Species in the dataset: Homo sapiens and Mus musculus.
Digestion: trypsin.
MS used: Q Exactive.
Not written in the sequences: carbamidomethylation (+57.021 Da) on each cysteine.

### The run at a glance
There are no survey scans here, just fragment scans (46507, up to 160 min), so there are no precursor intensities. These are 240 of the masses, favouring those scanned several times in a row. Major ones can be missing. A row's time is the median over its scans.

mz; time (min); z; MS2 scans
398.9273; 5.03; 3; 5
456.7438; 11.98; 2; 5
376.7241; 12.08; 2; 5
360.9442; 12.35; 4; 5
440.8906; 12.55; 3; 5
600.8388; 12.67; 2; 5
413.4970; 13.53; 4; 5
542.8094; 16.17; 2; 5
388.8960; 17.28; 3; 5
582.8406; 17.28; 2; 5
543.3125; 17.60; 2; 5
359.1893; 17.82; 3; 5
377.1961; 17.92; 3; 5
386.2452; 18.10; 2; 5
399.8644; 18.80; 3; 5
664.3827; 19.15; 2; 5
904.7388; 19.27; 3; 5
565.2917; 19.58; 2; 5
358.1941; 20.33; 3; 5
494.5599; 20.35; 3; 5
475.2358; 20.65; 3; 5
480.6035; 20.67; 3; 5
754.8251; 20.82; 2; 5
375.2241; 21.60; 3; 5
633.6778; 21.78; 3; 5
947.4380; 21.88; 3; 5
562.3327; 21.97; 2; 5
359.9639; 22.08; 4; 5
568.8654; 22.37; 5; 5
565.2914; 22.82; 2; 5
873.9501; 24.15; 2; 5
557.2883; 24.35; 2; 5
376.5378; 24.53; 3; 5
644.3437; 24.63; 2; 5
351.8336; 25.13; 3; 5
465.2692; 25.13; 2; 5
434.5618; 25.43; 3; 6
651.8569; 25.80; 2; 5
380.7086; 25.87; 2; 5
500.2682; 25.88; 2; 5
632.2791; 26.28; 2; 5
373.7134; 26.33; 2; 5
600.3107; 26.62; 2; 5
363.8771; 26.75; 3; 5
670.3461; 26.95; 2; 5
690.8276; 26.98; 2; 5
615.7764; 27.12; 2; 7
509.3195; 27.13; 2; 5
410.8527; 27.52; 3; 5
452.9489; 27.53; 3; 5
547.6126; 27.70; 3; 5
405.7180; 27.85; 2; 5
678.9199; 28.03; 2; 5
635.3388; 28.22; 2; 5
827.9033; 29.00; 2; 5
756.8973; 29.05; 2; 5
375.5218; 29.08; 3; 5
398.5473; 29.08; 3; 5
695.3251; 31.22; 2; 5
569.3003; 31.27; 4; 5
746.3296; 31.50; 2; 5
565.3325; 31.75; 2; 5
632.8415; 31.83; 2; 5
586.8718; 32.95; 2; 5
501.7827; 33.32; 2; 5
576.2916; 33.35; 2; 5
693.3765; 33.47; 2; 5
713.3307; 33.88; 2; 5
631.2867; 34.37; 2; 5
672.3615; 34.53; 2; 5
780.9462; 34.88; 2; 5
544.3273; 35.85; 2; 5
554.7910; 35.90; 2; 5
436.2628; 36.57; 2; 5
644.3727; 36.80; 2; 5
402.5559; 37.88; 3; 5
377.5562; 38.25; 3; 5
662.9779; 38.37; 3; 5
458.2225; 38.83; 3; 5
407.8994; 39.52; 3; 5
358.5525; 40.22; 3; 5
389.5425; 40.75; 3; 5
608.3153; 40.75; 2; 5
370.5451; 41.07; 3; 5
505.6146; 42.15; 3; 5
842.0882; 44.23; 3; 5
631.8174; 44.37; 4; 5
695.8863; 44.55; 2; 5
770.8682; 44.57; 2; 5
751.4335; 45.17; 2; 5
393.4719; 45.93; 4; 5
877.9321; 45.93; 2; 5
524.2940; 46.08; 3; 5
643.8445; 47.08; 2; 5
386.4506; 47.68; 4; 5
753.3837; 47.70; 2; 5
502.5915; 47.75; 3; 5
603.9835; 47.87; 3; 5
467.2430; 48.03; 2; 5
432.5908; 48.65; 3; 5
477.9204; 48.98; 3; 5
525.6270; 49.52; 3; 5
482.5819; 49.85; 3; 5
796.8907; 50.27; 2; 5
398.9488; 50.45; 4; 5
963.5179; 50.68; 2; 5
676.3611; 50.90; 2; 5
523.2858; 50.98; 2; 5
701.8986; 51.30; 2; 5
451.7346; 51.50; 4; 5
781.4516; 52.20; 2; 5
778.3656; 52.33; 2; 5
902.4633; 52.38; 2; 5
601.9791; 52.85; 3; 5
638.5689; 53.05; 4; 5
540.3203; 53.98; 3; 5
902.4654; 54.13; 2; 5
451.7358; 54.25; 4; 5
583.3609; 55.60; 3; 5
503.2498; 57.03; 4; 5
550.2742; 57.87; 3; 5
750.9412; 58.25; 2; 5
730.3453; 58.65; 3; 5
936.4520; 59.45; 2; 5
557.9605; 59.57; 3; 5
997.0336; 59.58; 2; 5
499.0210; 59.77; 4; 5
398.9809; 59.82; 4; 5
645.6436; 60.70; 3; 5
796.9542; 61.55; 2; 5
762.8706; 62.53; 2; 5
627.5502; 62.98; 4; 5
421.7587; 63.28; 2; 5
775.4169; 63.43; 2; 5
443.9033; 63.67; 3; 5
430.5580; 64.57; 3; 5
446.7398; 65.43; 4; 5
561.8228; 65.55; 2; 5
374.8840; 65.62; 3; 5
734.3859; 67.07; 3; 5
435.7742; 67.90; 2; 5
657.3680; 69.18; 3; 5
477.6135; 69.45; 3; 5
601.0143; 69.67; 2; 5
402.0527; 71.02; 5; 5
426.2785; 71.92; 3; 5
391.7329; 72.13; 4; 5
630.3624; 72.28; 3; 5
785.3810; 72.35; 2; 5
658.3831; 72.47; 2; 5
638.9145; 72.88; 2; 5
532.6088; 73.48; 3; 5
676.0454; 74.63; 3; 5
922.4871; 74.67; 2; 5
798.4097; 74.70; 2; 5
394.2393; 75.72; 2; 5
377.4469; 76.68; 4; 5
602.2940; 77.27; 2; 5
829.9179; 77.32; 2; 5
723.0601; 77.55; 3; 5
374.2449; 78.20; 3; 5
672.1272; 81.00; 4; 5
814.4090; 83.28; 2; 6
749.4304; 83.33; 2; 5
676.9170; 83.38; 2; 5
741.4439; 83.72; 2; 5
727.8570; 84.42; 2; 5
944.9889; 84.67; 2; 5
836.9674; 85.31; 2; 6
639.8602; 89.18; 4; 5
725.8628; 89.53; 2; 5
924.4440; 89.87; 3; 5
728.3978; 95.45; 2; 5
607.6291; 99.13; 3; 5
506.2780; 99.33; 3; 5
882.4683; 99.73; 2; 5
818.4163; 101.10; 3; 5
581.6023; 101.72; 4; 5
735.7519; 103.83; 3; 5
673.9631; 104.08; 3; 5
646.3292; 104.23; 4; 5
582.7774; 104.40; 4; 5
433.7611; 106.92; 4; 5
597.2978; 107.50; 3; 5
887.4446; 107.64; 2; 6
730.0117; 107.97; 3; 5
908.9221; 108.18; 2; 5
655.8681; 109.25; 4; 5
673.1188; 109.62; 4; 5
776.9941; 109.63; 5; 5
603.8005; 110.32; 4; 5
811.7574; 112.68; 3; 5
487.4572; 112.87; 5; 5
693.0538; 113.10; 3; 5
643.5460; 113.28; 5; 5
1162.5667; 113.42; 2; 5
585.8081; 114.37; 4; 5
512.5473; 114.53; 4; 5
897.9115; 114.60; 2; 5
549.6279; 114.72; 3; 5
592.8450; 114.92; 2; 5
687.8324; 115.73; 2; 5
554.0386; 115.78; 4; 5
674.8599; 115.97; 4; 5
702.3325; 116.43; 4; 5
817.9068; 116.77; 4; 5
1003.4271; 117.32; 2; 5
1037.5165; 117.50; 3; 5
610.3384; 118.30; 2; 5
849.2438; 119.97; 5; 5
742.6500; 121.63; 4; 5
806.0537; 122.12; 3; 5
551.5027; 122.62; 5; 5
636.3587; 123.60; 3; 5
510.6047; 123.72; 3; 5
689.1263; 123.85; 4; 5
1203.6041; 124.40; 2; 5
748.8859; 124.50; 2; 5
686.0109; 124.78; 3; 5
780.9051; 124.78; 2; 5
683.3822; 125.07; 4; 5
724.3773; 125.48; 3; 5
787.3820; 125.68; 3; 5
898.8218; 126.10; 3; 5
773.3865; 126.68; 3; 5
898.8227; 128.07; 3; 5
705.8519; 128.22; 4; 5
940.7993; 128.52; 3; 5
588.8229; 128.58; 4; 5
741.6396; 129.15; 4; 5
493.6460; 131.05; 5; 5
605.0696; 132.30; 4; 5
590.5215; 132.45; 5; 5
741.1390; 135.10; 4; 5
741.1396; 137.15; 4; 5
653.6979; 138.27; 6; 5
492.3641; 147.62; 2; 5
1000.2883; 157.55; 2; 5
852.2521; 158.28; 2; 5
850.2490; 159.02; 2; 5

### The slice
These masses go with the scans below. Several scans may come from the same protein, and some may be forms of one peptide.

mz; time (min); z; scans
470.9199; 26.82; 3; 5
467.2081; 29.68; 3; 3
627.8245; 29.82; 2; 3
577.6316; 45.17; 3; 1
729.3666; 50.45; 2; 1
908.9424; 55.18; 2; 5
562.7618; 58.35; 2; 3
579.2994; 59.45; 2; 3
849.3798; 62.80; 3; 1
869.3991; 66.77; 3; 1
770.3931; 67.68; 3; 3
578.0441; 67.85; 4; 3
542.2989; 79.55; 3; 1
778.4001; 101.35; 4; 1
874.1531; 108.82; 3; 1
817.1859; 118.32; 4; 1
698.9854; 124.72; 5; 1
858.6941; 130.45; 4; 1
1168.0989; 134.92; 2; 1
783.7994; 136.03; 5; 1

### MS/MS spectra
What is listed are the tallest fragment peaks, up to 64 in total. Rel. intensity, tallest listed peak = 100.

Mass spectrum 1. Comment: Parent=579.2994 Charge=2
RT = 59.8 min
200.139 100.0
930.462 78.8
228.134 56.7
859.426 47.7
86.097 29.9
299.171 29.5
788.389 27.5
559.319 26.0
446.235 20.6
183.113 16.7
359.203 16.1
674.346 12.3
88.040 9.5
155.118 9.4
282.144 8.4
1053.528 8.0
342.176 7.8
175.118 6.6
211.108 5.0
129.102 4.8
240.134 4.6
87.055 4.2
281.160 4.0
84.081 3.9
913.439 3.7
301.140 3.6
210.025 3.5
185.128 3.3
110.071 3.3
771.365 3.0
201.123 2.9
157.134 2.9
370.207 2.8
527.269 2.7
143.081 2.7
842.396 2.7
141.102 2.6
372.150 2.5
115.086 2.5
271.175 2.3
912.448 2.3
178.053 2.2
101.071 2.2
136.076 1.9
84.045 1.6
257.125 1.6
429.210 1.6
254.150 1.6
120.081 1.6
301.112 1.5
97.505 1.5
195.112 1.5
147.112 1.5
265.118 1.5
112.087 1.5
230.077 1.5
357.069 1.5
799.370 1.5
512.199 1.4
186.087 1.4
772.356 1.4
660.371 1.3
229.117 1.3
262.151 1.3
Ranked matches:
* NLAANDLSPSR, probability 0.99
Fragment annotation:
m/z 175.118: y1 +R
m/z 262.151: y2 +S
m/z 359.203: y3 +P
m/z 446.235: y4 +S
m/z 559.319: y5 +L
m/z 674.346: y6 +D
m/z 788.389: y7 +N
m/z 859.426: y8 +A
m/z 930.462: y9 +A
m/z 228.134: b2 +NL
m/z 299.171: b3 +A
m/z 370.207: b4 +A
m/z 342.176: y3-NH3
m/z 429.210: y4-NH3
m/z 771.365: y7-NH3
m/z 842.396: y8-NH3
m/z 912.448: y9-H2O
m/z 913.439: y9-NH3
m/z 211.108: b2-NH3
m/z 281.160: b3-H2O
m/z 282.144: b3-NH3
m/z 87.055: a1
m/z 200.139: a2
m/z 271.175: a3
m/z 115.086: int. AA-CO
m/z 143.081: int. AA
m/z 157.134: int. LA-CO
m/z 183.113: int. LS-H2O
m/z 185.128: int. LA
m/z 186.087: int. AN
m/z 201.123: int. LS
m/z 229.117: int. DL
m/z 230.077: int. ND
m/z 257.125: int. AAN
m/z 301.112: int. AND
m/z 372.150: int. AAND
m/z 86.097: imm L/I
m/z 88.040: imm D
m/z 112.087: imm R-NH3

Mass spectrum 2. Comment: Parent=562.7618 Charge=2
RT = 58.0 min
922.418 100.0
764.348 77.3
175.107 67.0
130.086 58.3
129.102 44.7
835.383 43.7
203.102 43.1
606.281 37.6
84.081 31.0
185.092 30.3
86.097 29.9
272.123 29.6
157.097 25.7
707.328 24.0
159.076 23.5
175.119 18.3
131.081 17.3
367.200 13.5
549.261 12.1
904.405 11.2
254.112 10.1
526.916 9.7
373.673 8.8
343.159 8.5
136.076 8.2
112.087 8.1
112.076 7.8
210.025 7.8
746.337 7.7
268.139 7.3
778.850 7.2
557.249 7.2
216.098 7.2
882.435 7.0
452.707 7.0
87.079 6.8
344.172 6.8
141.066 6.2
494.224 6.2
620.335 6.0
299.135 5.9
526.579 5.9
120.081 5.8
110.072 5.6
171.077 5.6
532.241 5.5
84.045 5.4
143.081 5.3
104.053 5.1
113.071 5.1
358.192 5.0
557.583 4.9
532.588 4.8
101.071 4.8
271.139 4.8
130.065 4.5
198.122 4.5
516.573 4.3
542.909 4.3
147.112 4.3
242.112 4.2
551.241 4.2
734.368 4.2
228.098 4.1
Ranked matches:
* TTSAGTGGMWR, probability 0.99
Fragment annotation:
m/z 175.119: y1 +R
m/z 549.261: y4 +GMW
m/z 606.281: y5 +G
m/z 707.328: y6 +T
m/z 764.348: y7 +G
m/z 835.383: y8 +A
m/z 922.418: y9 +S
m/z 203.102: b2 +TT
m/z 344.172: y2-NH3
m/z 746.337: y7-H2O
m/z 373.673: y7-H2O 2+
m/z 904.405: y9-H2O
m/z 452.707: y9-H2O 2+
m/z 185.092: b2-H2O
m/z 272.123: b3-H2O
m/z 343.159: b4-H2O
m/z 175.107: a2
m/z 131.081: int. SA-CO
m/z 141.066: int. SA-H2O
m/z 159.076: int. SA
m/z 216.098: int. SAG
m/z 104.053: imm M
m/z 112.087: imm R-NH3

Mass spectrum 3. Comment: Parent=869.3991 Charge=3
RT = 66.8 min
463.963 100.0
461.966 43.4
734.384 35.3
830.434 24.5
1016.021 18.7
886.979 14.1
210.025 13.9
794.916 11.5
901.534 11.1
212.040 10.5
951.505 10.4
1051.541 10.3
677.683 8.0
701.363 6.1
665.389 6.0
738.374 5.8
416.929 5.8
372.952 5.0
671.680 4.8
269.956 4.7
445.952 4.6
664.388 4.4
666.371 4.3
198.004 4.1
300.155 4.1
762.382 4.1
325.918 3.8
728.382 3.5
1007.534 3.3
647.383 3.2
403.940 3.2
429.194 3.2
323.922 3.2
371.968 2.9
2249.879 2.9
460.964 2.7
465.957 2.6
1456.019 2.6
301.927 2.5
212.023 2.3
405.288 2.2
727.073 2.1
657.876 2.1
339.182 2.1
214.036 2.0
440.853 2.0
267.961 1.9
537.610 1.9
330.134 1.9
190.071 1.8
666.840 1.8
Ranked matches: unknown

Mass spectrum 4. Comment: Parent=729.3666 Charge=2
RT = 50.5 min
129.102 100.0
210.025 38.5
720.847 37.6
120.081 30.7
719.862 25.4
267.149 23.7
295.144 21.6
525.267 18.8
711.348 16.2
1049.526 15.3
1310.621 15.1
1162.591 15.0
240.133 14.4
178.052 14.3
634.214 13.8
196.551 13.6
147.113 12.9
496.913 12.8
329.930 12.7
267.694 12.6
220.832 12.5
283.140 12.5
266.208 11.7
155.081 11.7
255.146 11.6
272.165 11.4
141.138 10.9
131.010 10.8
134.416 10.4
Ranked matches: unidentified

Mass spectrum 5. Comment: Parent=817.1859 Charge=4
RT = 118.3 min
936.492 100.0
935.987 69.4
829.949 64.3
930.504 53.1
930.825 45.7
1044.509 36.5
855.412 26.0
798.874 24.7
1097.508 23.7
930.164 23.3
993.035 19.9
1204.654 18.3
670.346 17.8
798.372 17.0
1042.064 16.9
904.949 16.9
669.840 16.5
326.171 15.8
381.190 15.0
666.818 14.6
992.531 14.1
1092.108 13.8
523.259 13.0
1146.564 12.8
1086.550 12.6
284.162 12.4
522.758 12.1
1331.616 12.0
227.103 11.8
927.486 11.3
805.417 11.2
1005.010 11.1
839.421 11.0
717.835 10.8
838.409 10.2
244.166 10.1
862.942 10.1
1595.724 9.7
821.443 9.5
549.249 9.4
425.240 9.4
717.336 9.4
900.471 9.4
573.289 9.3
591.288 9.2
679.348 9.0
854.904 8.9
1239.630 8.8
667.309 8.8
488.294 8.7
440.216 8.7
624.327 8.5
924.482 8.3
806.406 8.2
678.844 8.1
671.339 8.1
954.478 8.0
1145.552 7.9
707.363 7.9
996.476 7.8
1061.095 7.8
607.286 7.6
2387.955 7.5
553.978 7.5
Ranked matches:
* TSLSSPPWPEVVLPDPVEETRHHAEVVKK selected as M+2, probability 0.90
Fragment annotation:
m/z 829.949: y14 2+
m/z 935.987: y16 2+ +PD
m/z 624.327: y16 3+
m/z 992.531: y17 2+ +L
m/z 1042.064: y18 2+ +V
m/z 1204.654: y21 2+ +PEV
m/z 930.164: y24 3+ +PPW
m/z 573.289: b6
m/z 670.346: b7 +P
m/z 930.504: y8-NH3
m/z 821.443: y14-NH3 2+
m/z 927.486: y16-NH3 2+
m/z 284.162: b3-H2O
m/z 838.409: b8-H2O
m/z 326.171: int. PEV
m/z 381.190: int. PPW
m/z 425.240: int. PEVV
m/z 607.286: int. PPWPE
m/z 936.492: y16 2+ isotope
m/z 993.035: y17 2+ isotope

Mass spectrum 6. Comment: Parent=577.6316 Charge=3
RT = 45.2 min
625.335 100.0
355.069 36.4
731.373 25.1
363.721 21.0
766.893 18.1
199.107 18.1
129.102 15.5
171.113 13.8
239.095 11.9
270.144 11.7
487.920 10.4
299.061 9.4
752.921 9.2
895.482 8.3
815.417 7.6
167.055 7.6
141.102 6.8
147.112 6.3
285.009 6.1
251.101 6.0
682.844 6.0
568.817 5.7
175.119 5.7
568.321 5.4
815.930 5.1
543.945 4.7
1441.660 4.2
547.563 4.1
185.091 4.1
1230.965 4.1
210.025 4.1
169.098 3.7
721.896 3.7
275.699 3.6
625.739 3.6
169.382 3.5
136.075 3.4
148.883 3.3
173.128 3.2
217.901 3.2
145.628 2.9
Ranked matches:
* TPAPDPGSPRTPPPTSR, probability 0.90
Fragment annotation:
m/z 175.119: y1 +R
m/z 625.335: y12 2+
m/z 682.844: y13 2+ +D
m/z 731.373: y14 2+ +P
m/z 487.920: y14 3+
m/z 766.893: y15 2+ +A
m/z 815.417: y16 2+ +P
m/z 543.945: y16 3+
m/z 199.107: b2 +TP
m/z 270.144: b3 +A
m/z 171.113: a2
m/z 141.102: int. PA-CO
m/z 169.098: int. PA
m/z 185.091: int. SP

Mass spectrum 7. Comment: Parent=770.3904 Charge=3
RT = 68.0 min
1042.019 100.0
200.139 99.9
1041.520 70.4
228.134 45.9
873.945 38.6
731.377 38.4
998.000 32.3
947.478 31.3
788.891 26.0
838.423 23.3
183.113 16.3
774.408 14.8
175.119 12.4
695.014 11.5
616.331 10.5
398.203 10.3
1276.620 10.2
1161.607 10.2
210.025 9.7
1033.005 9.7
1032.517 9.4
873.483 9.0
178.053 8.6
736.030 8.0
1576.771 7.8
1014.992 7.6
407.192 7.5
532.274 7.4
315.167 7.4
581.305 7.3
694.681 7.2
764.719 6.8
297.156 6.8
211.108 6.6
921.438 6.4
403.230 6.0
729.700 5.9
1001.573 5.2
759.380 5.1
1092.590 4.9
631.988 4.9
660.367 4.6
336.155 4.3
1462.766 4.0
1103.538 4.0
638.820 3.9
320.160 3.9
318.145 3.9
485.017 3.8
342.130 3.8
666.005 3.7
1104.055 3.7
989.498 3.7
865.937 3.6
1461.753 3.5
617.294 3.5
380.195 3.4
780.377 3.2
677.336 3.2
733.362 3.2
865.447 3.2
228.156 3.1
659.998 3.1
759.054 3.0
Ranked matches:
* NLSTFAVDGKDCKVNKEVER, probability 0.99
Fragment annotation:
m/z 175.119: y1 +R
m/z 403.230: y3 +VE
m/z 532.274: y4 +E
m/z 660.367: y5 +K
m/z 774.408: y6 +N
m/z 873.483: y7 +V
m/z 1001.573: y8 +K
m/z 1161.607: y9 +C
m/z 581.305: y9 2+
m/z 1276.620: y10 +D
m/z 638.820: y10 2+
m/z 1461.753: y12 +GK
m/z 731.377: y12 2+
m/z 1576.771: y13 +D
m/z 788.891: y13 2+
m/z 838.423: y14 2+ +V
m/z 873.945: y15 2+ +A
m/z 947.478: y16 2+ +F
m/z 998.000: y17 2+ +T
m/z 1041.520: y18 2+ +S
m/z 694.681: y18 3+
m/z 228.134: b2 +NL
m/z 315.167: b3 +S
m/z 780.377: y13-NH3 2+
m/z 989.498: y17-NH3 2+
m/z 1032.517: y18-H2O 2+
m/z 1033.005: y18-NH3 2+
m/z 211.108: b2-NH3
m/z 297.156: b3-H2O
m/z 398.203: b4-H2O
m/z 617.294: b6-NH3
m/z 759.380: b14-H2O 2+
m/z 200.139: a2
m/z 764.719: precursor-NH3 3+
m/z 318.145: int. STF-H2O
m/z 320.160: int. TFA
m/z 336.155: int. STF
m/z 407.192: int. STFA
m/z 695.014: y18 3+ isotope
m/z 1042.019: y18 2+ isotope
m/z 1462.766: y12 isotope

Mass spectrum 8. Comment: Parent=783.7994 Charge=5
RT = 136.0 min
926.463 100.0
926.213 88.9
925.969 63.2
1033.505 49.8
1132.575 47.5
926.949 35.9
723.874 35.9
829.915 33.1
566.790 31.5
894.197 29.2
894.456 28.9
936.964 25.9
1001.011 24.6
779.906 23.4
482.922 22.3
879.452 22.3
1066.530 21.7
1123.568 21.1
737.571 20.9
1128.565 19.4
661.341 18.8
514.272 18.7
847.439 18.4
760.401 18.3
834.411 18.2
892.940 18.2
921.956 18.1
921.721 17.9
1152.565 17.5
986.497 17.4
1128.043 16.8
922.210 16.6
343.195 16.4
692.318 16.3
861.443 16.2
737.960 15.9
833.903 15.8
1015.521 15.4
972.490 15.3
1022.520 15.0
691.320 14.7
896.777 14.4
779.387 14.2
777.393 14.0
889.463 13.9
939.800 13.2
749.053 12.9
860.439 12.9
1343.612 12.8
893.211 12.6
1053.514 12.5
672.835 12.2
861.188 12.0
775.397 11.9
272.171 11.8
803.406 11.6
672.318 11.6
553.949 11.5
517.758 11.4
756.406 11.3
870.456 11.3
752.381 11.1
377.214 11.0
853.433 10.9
Ranked matches:
* TLQMLRENLEEEAIIMKDVPDWKVGESVFHTTR, probability 0.99
Fragment annotation:
m/z 377.214: y3 +TTR
m/z 514.272: y4 +H
m/z 661.341: y5 +F
m/z 760.401: y6 +V
m/z 847.439: y7 +S
m/z 1033.505: y9 +GE
m/z 1132.575: y10 +V
m/z 566.790: y10 2+
m/z 723.874: y12 2+ +WK
m/z 482.922: y12 3+
m/z 829.915: y14 2+ +PD
m/z 879.452: y15 2+ +V
m/z 936.964: y16 2+ +D
m/z 1001.011: y17 2+ +K
m/z 1066.530: y18 2+ +M
m/z 749.053: y19 3+ +I
m/z 853.433: y22 3+ +EAI
m/z 343.195: b3 +TLQ
m/z 986.497: b8
m/z 779.387: b13 2+

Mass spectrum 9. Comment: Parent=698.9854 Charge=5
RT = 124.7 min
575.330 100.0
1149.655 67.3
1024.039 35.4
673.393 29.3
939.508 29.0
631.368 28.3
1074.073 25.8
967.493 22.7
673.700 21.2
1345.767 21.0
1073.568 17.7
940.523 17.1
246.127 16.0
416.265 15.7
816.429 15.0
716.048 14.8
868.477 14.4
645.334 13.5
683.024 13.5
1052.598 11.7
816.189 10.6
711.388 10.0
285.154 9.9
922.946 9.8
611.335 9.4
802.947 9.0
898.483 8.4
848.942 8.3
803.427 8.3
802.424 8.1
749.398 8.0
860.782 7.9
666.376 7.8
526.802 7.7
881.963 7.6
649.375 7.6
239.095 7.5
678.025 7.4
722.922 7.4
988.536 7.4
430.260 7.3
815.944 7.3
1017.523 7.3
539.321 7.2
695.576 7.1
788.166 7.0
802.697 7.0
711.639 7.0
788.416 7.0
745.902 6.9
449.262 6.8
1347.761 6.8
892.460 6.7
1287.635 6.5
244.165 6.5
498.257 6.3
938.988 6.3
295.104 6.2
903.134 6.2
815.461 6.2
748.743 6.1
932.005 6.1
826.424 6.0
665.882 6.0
Ranked matches:
* GNIVKHPLTQELKECEGIVPVPLAEKLYSTK, probability 0.90
Fragment annotation:
m/z 498.257: y4
m/z 611.335: y5 +L
m/z 868.477: y7 +EK
m/z 939.508: y8 +A
m/z 1052.598: y9 +L
m/z 526.802: y9 2+
m/z 1149.655: y10 +P
m/z 575.330: y10 2+
m/z 1345.767: y12 +PV
m/z 673.393: y12 2+
m/z 449.262: y12 3+
m/z 722.922: y13 2+ +V
m/z 285.154: b3 +GNI
m/z 649.375: b6 +VKH
m/z 430.260: b8 2+ +PL
m/z 665.882: b12 2+
m/z 938.988: b16 2+
m/z 967.493: b17 2+ +G
m/z 645.334: b17 3+
m/z 1024.039: b18 2+ +I
m/z 683.024: b18 3+
m/z 1073.568: b19 2+ +V
m/z 716.048: b19 3+
m/z 631.368: b6-H2O
m/z 695.576: precursor-NH3 5+
m/z 539.321: int. PLAEK
m/z 1074.073: b19 2+ isotope

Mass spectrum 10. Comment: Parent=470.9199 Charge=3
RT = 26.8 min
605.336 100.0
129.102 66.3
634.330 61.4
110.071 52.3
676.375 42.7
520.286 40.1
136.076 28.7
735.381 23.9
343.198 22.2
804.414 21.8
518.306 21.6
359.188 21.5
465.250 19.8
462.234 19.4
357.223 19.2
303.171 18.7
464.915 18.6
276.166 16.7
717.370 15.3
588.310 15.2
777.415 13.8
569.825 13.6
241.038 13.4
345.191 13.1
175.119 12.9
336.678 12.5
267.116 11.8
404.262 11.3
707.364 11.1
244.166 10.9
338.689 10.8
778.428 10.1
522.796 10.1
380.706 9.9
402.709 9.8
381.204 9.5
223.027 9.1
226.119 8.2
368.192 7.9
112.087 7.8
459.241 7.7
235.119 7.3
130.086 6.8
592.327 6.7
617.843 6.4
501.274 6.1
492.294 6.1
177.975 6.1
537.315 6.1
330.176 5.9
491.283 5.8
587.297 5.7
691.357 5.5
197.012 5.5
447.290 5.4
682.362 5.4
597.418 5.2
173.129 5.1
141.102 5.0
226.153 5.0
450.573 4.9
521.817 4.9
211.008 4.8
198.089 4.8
Ranked matches:
* RLSYNTASNKTR, probability 0.99
Fragment annotation:
m/z 175.119: y1 +R
m/z 276.166: y2 +T
m/z 404.262: y3 +K
m/z 518.306: y4 +N
m/z 605.336: y5 +S
m/z 303.171: y5 2+
m/z 676.375: y6 +A
m/z 338.689: y6 2+
m/z 777.415: y7 +T
m/z 357.223: b3 +RLS
m/z 520.286: b4 +Y
m/z 634.330: b5 +N
m/z 735.381: b6 +T
m/z 368.192: b6 2+
m/z 501.274: y4-NH3
m/z 588.310: y5-NH3
m/z 330.176: y6-NH3 2+
m/z 717.370: b6-H2O
m/z 359.188: b6-H2O 2+
m/z 492.294: a4
m/z 464.915: precursor-H2O 3+
m/z 465.250: precursor-NH3 3+
m/z 112.087: imm R-NH3
m/z 136.076: imm Y

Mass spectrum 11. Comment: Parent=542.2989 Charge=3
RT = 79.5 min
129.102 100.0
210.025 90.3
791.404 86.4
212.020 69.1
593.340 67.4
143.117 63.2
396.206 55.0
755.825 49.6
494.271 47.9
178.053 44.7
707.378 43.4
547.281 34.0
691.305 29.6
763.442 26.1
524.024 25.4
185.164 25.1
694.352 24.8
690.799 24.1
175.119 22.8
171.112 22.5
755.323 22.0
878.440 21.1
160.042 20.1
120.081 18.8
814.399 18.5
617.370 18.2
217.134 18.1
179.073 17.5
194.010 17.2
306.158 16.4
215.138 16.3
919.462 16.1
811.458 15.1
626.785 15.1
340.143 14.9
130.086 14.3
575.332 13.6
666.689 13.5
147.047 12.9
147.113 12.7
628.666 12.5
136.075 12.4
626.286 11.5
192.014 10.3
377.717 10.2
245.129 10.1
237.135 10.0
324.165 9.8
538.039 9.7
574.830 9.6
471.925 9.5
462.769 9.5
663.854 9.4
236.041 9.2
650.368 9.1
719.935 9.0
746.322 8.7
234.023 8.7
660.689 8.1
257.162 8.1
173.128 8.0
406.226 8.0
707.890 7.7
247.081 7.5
Ranked matches:
* VHSVAVIGAPFSQGQK, probability 0.99
Fragment annotation:
m/z 147.113: y1 +K
m/z 547.281: y5
m/z 694.352: y6 +F
m/z 791.404: y7 +P
m/z 396.206: y7 2+
m/z 919.462: y9 +GA
m/z 237.135: b2 +VH
m/z 324.165: b3 +S
m/z 494.271: b5 +VA
m/z 593.340: b6 +V
m/z 763.442: b8 +IG
m/z 129.102: y1-H2O
m/z 130.086: y1-NH3
m/z 257.162: y2-H2O
m/z 306.158: b3-H2O
m/z 575.332: b6-H2O
m/z 120.081: imm F

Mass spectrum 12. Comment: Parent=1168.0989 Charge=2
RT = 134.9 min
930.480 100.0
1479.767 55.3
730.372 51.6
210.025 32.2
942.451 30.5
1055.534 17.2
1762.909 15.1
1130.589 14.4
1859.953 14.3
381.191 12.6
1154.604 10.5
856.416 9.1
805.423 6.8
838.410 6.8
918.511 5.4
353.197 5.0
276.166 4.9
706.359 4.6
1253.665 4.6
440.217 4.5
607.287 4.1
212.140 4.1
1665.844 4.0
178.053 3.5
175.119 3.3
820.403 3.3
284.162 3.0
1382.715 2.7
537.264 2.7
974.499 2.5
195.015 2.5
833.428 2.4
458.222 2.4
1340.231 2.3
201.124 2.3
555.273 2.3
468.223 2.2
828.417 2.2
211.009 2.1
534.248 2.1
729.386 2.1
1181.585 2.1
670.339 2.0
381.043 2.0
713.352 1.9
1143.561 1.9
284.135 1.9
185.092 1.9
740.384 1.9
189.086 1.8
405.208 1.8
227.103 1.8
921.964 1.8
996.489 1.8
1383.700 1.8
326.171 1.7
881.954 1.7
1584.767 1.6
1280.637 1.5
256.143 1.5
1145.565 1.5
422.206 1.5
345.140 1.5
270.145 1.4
Ranked matches:
* TSLSSPPWPEVVLPDPVEETR, probability 0.99
Fragment annotation:
m/z 175.119: y1 +R
m/z 276.166: y2 +T
m/z 405.208: y3 +E
m/z 534.248: y4 +E
m/z 730.372: y6 +PV
m/z 942.451: y8 +PD
m/z 1055.534: y9 +L
m/z 1154.604: y10 +V
m/z 1253.665: y11 +V
m/z 1382.715: y12 +E
m/z 1479.767: y13 +P
m/z 740.384: y13 2+
m/z 1665.844: y14 +W
m/z 833.428: y14 2+
m/z 1762.909: y15 +P
m/z 881.954: y15 2+
m/z 1859.953: y16 +P
m/z 930.480: y16 2+
m/z 189.086: b2 +TS
m/z 670.339: b7
m/z 856.416: b8 +W
m/z 1181.585: b11 +PEV
m/z 713.352: y6-NH3
m/z 921.964: y16-NH3 2+
m/z 284.162: b3-H2O
m/z 458.222: b5-H2O
m/z 555.273: b6-H2O
m/z 838.410: b8-H2O
m/z 185.092: int. SP
m/z 201.124: int. SL
m/z 227.103: int. PE
m/z 326.171: int. PEV
m/z 381.191: int. PPW
m/z 468.223: int. SPPW
m/z 607.287: int. PPWPE
m/z 706.359: int. PPWPEV

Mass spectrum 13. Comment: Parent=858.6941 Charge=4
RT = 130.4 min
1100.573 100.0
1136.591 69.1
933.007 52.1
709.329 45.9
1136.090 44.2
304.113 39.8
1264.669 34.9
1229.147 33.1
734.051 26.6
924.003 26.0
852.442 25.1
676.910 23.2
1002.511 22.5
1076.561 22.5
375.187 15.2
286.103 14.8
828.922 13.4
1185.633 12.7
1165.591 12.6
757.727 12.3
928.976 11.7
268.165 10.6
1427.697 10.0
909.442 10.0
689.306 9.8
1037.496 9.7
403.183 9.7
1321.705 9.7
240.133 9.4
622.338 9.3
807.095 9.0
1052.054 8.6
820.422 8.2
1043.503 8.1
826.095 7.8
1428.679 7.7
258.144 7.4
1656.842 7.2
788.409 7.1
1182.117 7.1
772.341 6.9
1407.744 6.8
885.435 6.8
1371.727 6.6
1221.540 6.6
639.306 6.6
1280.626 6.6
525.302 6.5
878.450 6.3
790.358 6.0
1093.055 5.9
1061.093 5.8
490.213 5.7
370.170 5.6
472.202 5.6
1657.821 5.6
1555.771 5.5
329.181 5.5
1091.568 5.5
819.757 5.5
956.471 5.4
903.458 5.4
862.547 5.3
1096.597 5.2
Ranked matches:
* TSDVSQATLASVAPVFTVTKFDKQGNVTSFER selected as M+1, probability 0.99
Fragment annotation:
m/z 639.306: y5
m/z 909.442: y8 +GNV
m/z 1037.496: y9 +Q
m/z 1165.591: y10 +K
m/z 1280.626: y11 +D
m/z 1427.697: y12 +F
m/z 1555.771: y13 +K
m/z 1656.842: y14 +T
m/z 828.922: y14 2+
m/z 878.450: y15 2+ +V
m/z 928.976: y16 2+ +T
m/z 1002.511: y17 2+ +F
m/z 1052.054: y18 2+ +V
m/z 1100.573: y19 2+ +P
m/z 734.051: y19 3+
m/z 1136.090: y20 2+ +A
m/z 757.727: y20 3+
m/z 1185.633: y21 2+ +V
m/z 1229.147: y22 2+ +S
m/z 819.757: y22 3+
m/z 1264.669: y23 2+ +A
m/z 1371.727: y25 2+ +TL
m/z 304.113: b3 +TSD
m/z 403.183: b4 +V
m/z 490.213: b5 +S
m/z 689.306: b7 +QA
m/z 790.358: b8 +T
m/z 903.458: b9 +L
m/z 820.422: y14-NH3 2+
m/z 1091.568: y19-H2O 2+
m/z 286.103: b3-H2O
m/z 472.202: b5-H2O
m/z 772.341: b8-H2O
m/z 885.435: b9-H2O
m/z 956.471: b10-H2O
m/z 1043.503: b11-H2O
m/z 1657.821: b17-H2O
m/z 375.187: a4
m/z 240.133: int. ASV-H2O
m/z 258.144: int. ASV
m/z 268.165: int. VAP
m/z 329.181: int. ASVA
m/z 1136.591: y20 2+ isotope

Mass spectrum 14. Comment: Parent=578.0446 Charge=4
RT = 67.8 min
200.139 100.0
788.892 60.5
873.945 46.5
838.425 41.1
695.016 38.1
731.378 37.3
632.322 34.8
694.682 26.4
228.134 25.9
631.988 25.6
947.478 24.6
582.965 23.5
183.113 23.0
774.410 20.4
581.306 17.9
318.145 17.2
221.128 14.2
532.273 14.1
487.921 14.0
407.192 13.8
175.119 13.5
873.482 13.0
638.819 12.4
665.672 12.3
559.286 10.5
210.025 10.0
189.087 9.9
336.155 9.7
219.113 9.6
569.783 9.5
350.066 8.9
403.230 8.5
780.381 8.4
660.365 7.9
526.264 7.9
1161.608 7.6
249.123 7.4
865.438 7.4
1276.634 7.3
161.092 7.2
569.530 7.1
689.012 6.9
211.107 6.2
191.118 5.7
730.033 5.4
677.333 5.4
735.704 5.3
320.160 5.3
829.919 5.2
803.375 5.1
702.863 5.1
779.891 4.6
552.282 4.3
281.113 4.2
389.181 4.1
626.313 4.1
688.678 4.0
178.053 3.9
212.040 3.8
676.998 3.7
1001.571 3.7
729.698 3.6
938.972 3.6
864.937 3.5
Same neutral mass as scan 7, at another charge and at about the same time. The peaks in common include scan 7's y10, y10 2+, y12 2+, y13 2+, y14 2+, y15 2+, y16 2+ and y18 3+.
Ranked matches:
* NLSTFAVDGKDCKVNKEVER, probability 0.99
Fragment annotation:
m/z 175.119: y1 +R
m/z 403.230: y3 +VE
m/z 532.273: y4 +E
m/z 660.365: y5 +K
m/z 774.410: y6 +N
m/z 873.482: y7 +V
m/z 1001.571: y8 +K
m/z 1161.608: y9 +C
m/z 581.306: y9 2+
m/z 1276.634: y10 +D
m/z 638.819: y10 2+
m/z 702.863: y11 2+ +K
m/z 731.378: y12 2+ +G
m/z 487.921: y12 3+
m/z 788.892: y13 2+ +D
m/z 526.264: y13 3+
m/z 838.425: y14 2+ +V
m/z 559.286: y14 3+
m/z 873.945: y15 2+ +A
m/z 582.965: y15 3+
m/z 947.478: y16 2+ +F
m/z 631.988: y16 3+
m/z 665.672: y17 3+ +T
m/z 694.682: y18 3+ +S
m/z 228.134: b2 +NL
m/z 779.891: y13-H2O 2+
m/z 780.381: y13-NH3 2+
m/z 829.919: y14-NH3 2+
m/z 864.937: y15-H2O 2+
m/z 865.438: y15-NH3 2+
m/z 938.972: y16-NH3 2+
m/z 211.107: b2-NH3
m/z 200.139: a2
m/z 161.092: int. ST-CO
m/z 189.087: int. ST
m/z 191.118: int. FA-CO
m/z 219.113: int. FA
m/z 221.128: int. TF-CO
m/z 249.123: int. TF
m/z 318.145: int. STF-H2O
m/z 320.160: int. TFA
m/z 336.155: int. STF
m/z 407.192: int. STFA
m/z 632.322: y16 3+ isotope
m/z 695.016: y18 3+ isotope

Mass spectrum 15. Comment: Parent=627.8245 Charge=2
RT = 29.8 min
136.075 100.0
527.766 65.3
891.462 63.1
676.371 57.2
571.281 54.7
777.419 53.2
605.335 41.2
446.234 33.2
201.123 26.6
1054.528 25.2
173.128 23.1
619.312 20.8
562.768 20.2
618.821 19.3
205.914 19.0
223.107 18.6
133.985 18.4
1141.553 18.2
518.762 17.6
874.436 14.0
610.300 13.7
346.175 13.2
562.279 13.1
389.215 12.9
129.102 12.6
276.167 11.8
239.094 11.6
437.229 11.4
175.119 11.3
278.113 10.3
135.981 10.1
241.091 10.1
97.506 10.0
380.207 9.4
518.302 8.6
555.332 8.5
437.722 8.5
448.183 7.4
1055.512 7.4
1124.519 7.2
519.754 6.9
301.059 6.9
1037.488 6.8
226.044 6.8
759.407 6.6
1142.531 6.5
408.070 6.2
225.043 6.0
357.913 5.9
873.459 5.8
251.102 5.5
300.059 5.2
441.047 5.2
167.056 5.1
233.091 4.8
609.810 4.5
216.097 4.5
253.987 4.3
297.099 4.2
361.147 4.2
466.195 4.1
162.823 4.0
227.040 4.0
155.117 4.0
Compared with scan 10, the neutral mass is about 156.10 Da lighter. Recurring here: scan 10's y1, y2, y4, y5, y6 and y7. Moved by the same mass: that scan's b3 to 201.123 (b2 here).
Ranked matches:
* LSYNTASNKTR, probability 0.99
Fragment annotation:
m/z 175.119: y1 +R
m/z 276.167: y2 +T
m/z 518.302: y4 +NK
m/z 605.335: y5 +S
m/z 676.371: y6 +A
m/z 777.419: y7 +T
m/z 389.215: y7 2+
m/z 891.462: y8 +N
m/z 446.234: y8 2+
m/z 1054.528: y9 +Y
m/z 527.766: y9 2+
m/z 1141.553: y10 +S
m/z 571.281: y10 2+
m/z 201.123: b2 +LS
m/z 759.407: y7-H2O
m/z 380.207: y7-H2O 2+
m/z 873.459: y8-H2O
m/z 874.436: y8-NH3
m/z 437.229: y8-H2O 2+
m/z 437.722: y8-NH3 2+
m/z 518.762: y9-H2O 2+
m/z 1124.519: y10-NH3
m/z 562.279: y10-H2O 2+
m/z 562.768: y10-NH3 2+
m/z 346.175: b3-H2O
m/z 173.128: a2
m/z 618.821: precursor-H2O 2+
m/z 619.312: precursor-NH3 2+
m/z 216.097: int. NT
m/z 223.107: int. SY-CO
m/z 233.091: int. SY-H2O
m/z 251.102: int. SY
m/z 278.113: int. YN
m/z 466.195: int. SYNT
m/z 136.075: imm Y

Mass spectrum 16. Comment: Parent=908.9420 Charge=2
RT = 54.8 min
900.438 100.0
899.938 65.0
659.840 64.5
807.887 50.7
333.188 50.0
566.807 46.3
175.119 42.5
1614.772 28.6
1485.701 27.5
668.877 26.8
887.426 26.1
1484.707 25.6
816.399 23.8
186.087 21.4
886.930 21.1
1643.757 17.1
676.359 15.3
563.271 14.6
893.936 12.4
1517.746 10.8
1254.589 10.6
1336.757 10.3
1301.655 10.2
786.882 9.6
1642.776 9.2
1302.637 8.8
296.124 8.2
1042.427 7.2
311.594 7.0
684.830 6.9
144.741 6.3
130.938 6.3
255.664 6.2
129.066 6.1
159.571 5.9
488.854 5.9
Ranked matches:
* GQPSEGESRNVLTESAR, probability 0.90
Fragment annotation:
m/z 175.119: y1 +R
m/z 333.188: y3 +SA
m/z 563.271: y5 +TE
m/z 676.359: y6 +L
m/z 566.807: y10 2+
m/z 659.840: y12 2+ +GE
m/z 816.399: y15 2+ +PSE
m/z 186.087: b2 +GQ
m/z 1254.589: b12
m/z 1484.707: b14 +TE
m/z 1642.776: b16 +SA
m/z 1301.655: y12-NH3
m/z 1517.746: y14-NH3
m/z 1614.772: y15-NH3
m/z 807.887: y15-NH3 2+
m/z 899.938: precursor-H2O 2+
m/z 900.438: precursor-NH3 2+
m/z 1485.701: b14 isotope

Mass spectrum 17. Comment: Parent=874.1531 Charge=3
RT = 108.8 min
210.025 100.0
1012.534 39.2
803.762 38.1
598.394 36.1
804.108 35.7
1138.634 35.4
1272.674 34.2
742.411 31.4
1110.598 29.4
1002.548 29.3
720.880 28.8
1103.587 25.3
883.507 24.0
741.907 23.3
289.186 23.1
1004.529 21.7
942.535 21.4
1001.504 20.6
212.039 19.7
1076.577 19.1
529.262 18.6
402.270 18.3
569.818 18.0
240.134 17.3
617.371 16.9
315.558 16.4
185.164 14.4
Ranked matches:
* VLKEFHQAGKPIGLCCIAPVLAAK, probability 0.90
Fragment annotation:
m/z 289.186: y3 +AAK
m/z 402.270: y4 +L
m/z 598.394: y6 +PV
m/z 942.535: y9 +CIA
m/z 1272.674: y12 +GLC
m/z 741.907: y14 2+ +PI
m/z 1002.548: y19 2+
m/z 617.371: b5
m/z 1138.634: b10
m/z 569.818: b10 2+
m/z 185.164: a2
m/z 742.411: y14 2+ isotope

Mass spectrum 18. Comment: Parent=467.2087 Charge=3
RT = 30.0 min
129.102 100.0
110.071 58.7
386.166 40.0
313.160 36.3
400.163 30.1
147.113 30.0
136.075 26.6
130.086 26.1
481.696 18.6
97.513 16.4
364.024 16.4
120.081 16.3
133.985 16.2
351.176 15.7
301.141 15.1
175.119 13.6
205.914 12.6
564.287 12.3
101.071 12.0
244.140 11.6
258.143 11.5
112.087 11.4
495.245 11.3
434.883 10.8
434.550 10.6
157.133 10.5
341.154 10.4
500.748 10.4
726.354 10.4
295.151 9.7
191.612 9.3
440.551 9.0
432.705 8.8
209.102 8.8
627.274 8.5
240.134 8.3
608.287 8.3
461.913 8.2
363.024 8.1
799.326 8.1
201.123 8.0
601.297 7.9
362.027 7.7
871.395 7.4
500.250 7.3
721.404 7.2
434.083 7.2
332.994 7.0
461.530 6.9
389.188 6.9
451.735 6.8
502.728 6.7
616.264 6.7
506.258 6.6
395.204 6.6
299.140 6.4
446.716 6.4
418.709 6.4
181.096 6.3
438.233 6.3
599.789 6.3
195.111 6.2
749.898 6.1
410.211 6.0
Ranked matches: no peptide assigned

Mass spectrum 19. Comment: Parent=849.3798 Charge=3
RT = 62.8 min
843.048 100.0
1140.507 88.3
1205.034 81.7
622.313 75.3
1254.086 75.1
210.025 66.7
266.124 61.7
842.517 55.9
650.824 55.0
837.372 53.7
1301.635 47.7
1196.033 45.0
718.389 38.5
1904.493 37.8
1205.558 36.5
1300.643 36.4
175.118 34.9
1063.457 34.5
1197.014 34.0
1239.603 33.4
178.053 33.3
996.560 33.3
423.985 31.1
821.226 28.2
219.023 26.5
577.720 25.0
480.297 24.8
Ranked matches: unassigned

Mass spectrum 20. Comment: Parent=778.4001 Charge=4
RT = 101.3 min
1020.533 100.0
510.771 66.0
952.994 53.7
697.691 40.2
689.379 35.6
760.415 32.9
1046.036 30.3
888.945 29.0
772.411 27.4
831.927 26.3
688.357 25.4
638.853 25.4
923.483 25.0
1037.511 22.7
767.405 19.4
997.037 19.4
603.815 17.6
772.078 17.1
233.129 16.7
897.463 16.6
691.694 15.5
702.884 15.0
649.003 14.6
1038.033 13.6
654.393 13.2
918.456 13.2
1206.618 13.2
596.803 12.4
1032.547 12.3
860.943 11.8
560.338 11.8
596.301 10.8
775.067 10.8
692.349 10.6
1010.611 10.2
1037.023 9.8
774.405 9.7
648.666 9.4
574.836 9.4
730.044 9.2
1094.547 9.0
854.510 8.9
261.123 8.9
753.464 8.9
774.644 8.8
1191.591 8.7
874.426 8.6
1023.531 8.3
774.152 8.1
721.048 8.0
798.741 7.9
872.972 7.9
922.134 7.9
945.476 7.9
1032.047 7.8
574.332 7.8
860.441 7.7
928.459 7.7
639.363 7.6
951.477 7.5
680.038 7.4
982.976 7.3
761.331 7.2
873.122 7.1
Ranked matches:
* VLRGVEVTVGHEQEEGGKWPYAGTAEAIK, probability 0.99
Fragment annotation:
m/z 689.379: y7
m/z 760.415: y8 +A
m/z 923.483: y9 +Y
m/z 1020.533: y10 +P
m/z 510.771: y10 2+
m/z 1206.618: y11 +W
m/z 603.815: y11 2+
m/z 654.393: b6
m/z 753.464: b7 +V
m/z 854.510: b8 +T
m/z 574.332: b11 2+ +VGH
m/z 638.853: b12 2+ +E
m/z 702.884: b13 2+ +Q
m/z 767.405: b14 2+ +E
m/z 831.927: b15 2+ +E
m/z 860.441: b16 2+ +G
m/z 888.945: b17 2+ +G
m/z 952.994: b18 2+ +K
m/z 1046.036: b19 2+ +W
m/z 697.691: b19 3+
m/z 730.044: b20 3+ +P
m/z 1037.023: b19-H2O 2+
m/z 774.152: precursor-NH3 4+
m/z 233.129: int. PY-CO
m/z 261.123: int. PY
m/z 574.836: b11 2+ isotope
m/z 774.405: precursor-NH3 4+ isotope
m/z 860.943: b16 2+ isotope

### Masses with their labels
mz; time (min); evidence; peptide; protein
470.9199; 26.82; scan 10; RLSYNTASNKTR; RPL34
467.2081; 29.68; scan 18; unassigned; -
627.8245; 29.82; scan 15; LSYNTASNKTR; RPL34
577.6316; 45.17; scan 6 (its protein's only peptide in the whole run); TPAPDPGSPRTPPPTSR; DNAJC30 (rests on one peptide)
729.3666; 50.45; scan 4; unassigned; -
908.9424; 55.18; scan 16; GQPSEGESRNVLTESAR; GATD3
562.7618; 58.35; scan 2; TTSAGTGGMWR; SEC61B
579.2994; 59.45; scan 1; NLAANDLSPSR; NSUN4
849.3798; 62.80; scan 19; unassigned; -
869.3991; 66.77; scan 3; unassigned; -
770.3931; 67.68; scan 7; NLSTFAVDGKDCKVNKEVER; GATD3
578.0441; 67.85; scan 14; NLSTFAVDGKDCKVNKEVER; GATD3
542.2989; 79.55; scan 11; VHSVAVIGAPFSQGQK; ARG2
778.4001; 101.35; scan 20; VLRGVEVTVGHEQEEGGKWPYAGTAEAIK; GATD3
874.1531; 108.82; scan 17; VLKEFHQAGKPIGLCCIAPVLAAK; GATD3
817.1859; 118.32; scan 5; TSLSSPPWPEVVLPDPVEETRHHAEVVKK selected as M+2; MRPL21
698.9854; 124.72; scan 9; GNIVKHPLTQELKECEGIVPVPLAEKLYSTK; MRPS6
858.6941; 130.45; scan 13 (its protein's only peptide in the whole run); TSDVSQATLASVAPVFTVTKFDKQGNVTSFER selected as M+1; MRS2 (rests on one peptide)
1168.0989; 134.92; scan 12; TSLSSPPWPEVVLPDPVEETR; MRPL21
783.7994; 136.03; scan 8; TLQMLRENLEEEAIIMKDVPDWKVGESVFHTTR; NDUFA13

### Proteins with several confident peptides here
- Scans 5 and 12: 2 peptides of Large ribosomal subunit protein bL21m (MRPL21, Q7Z2W9). These scans cover residues 54-82 of its 205 residues.
- Scans 7, 14, 16, 17 and 20: 4 peptides of Glutamine amidotransferase-like class 1 domain-containing protein 3, mitochondrial (GATD3, P0DPI2). These scans cover residues 95-111 and 142-214 of its 268 residues.
- Scans 10 and 15: 2 peptides of Large ribosomal subunit protein eL34 (RPL34, P49207). These scans cover residues 10-21 of its 117 residues.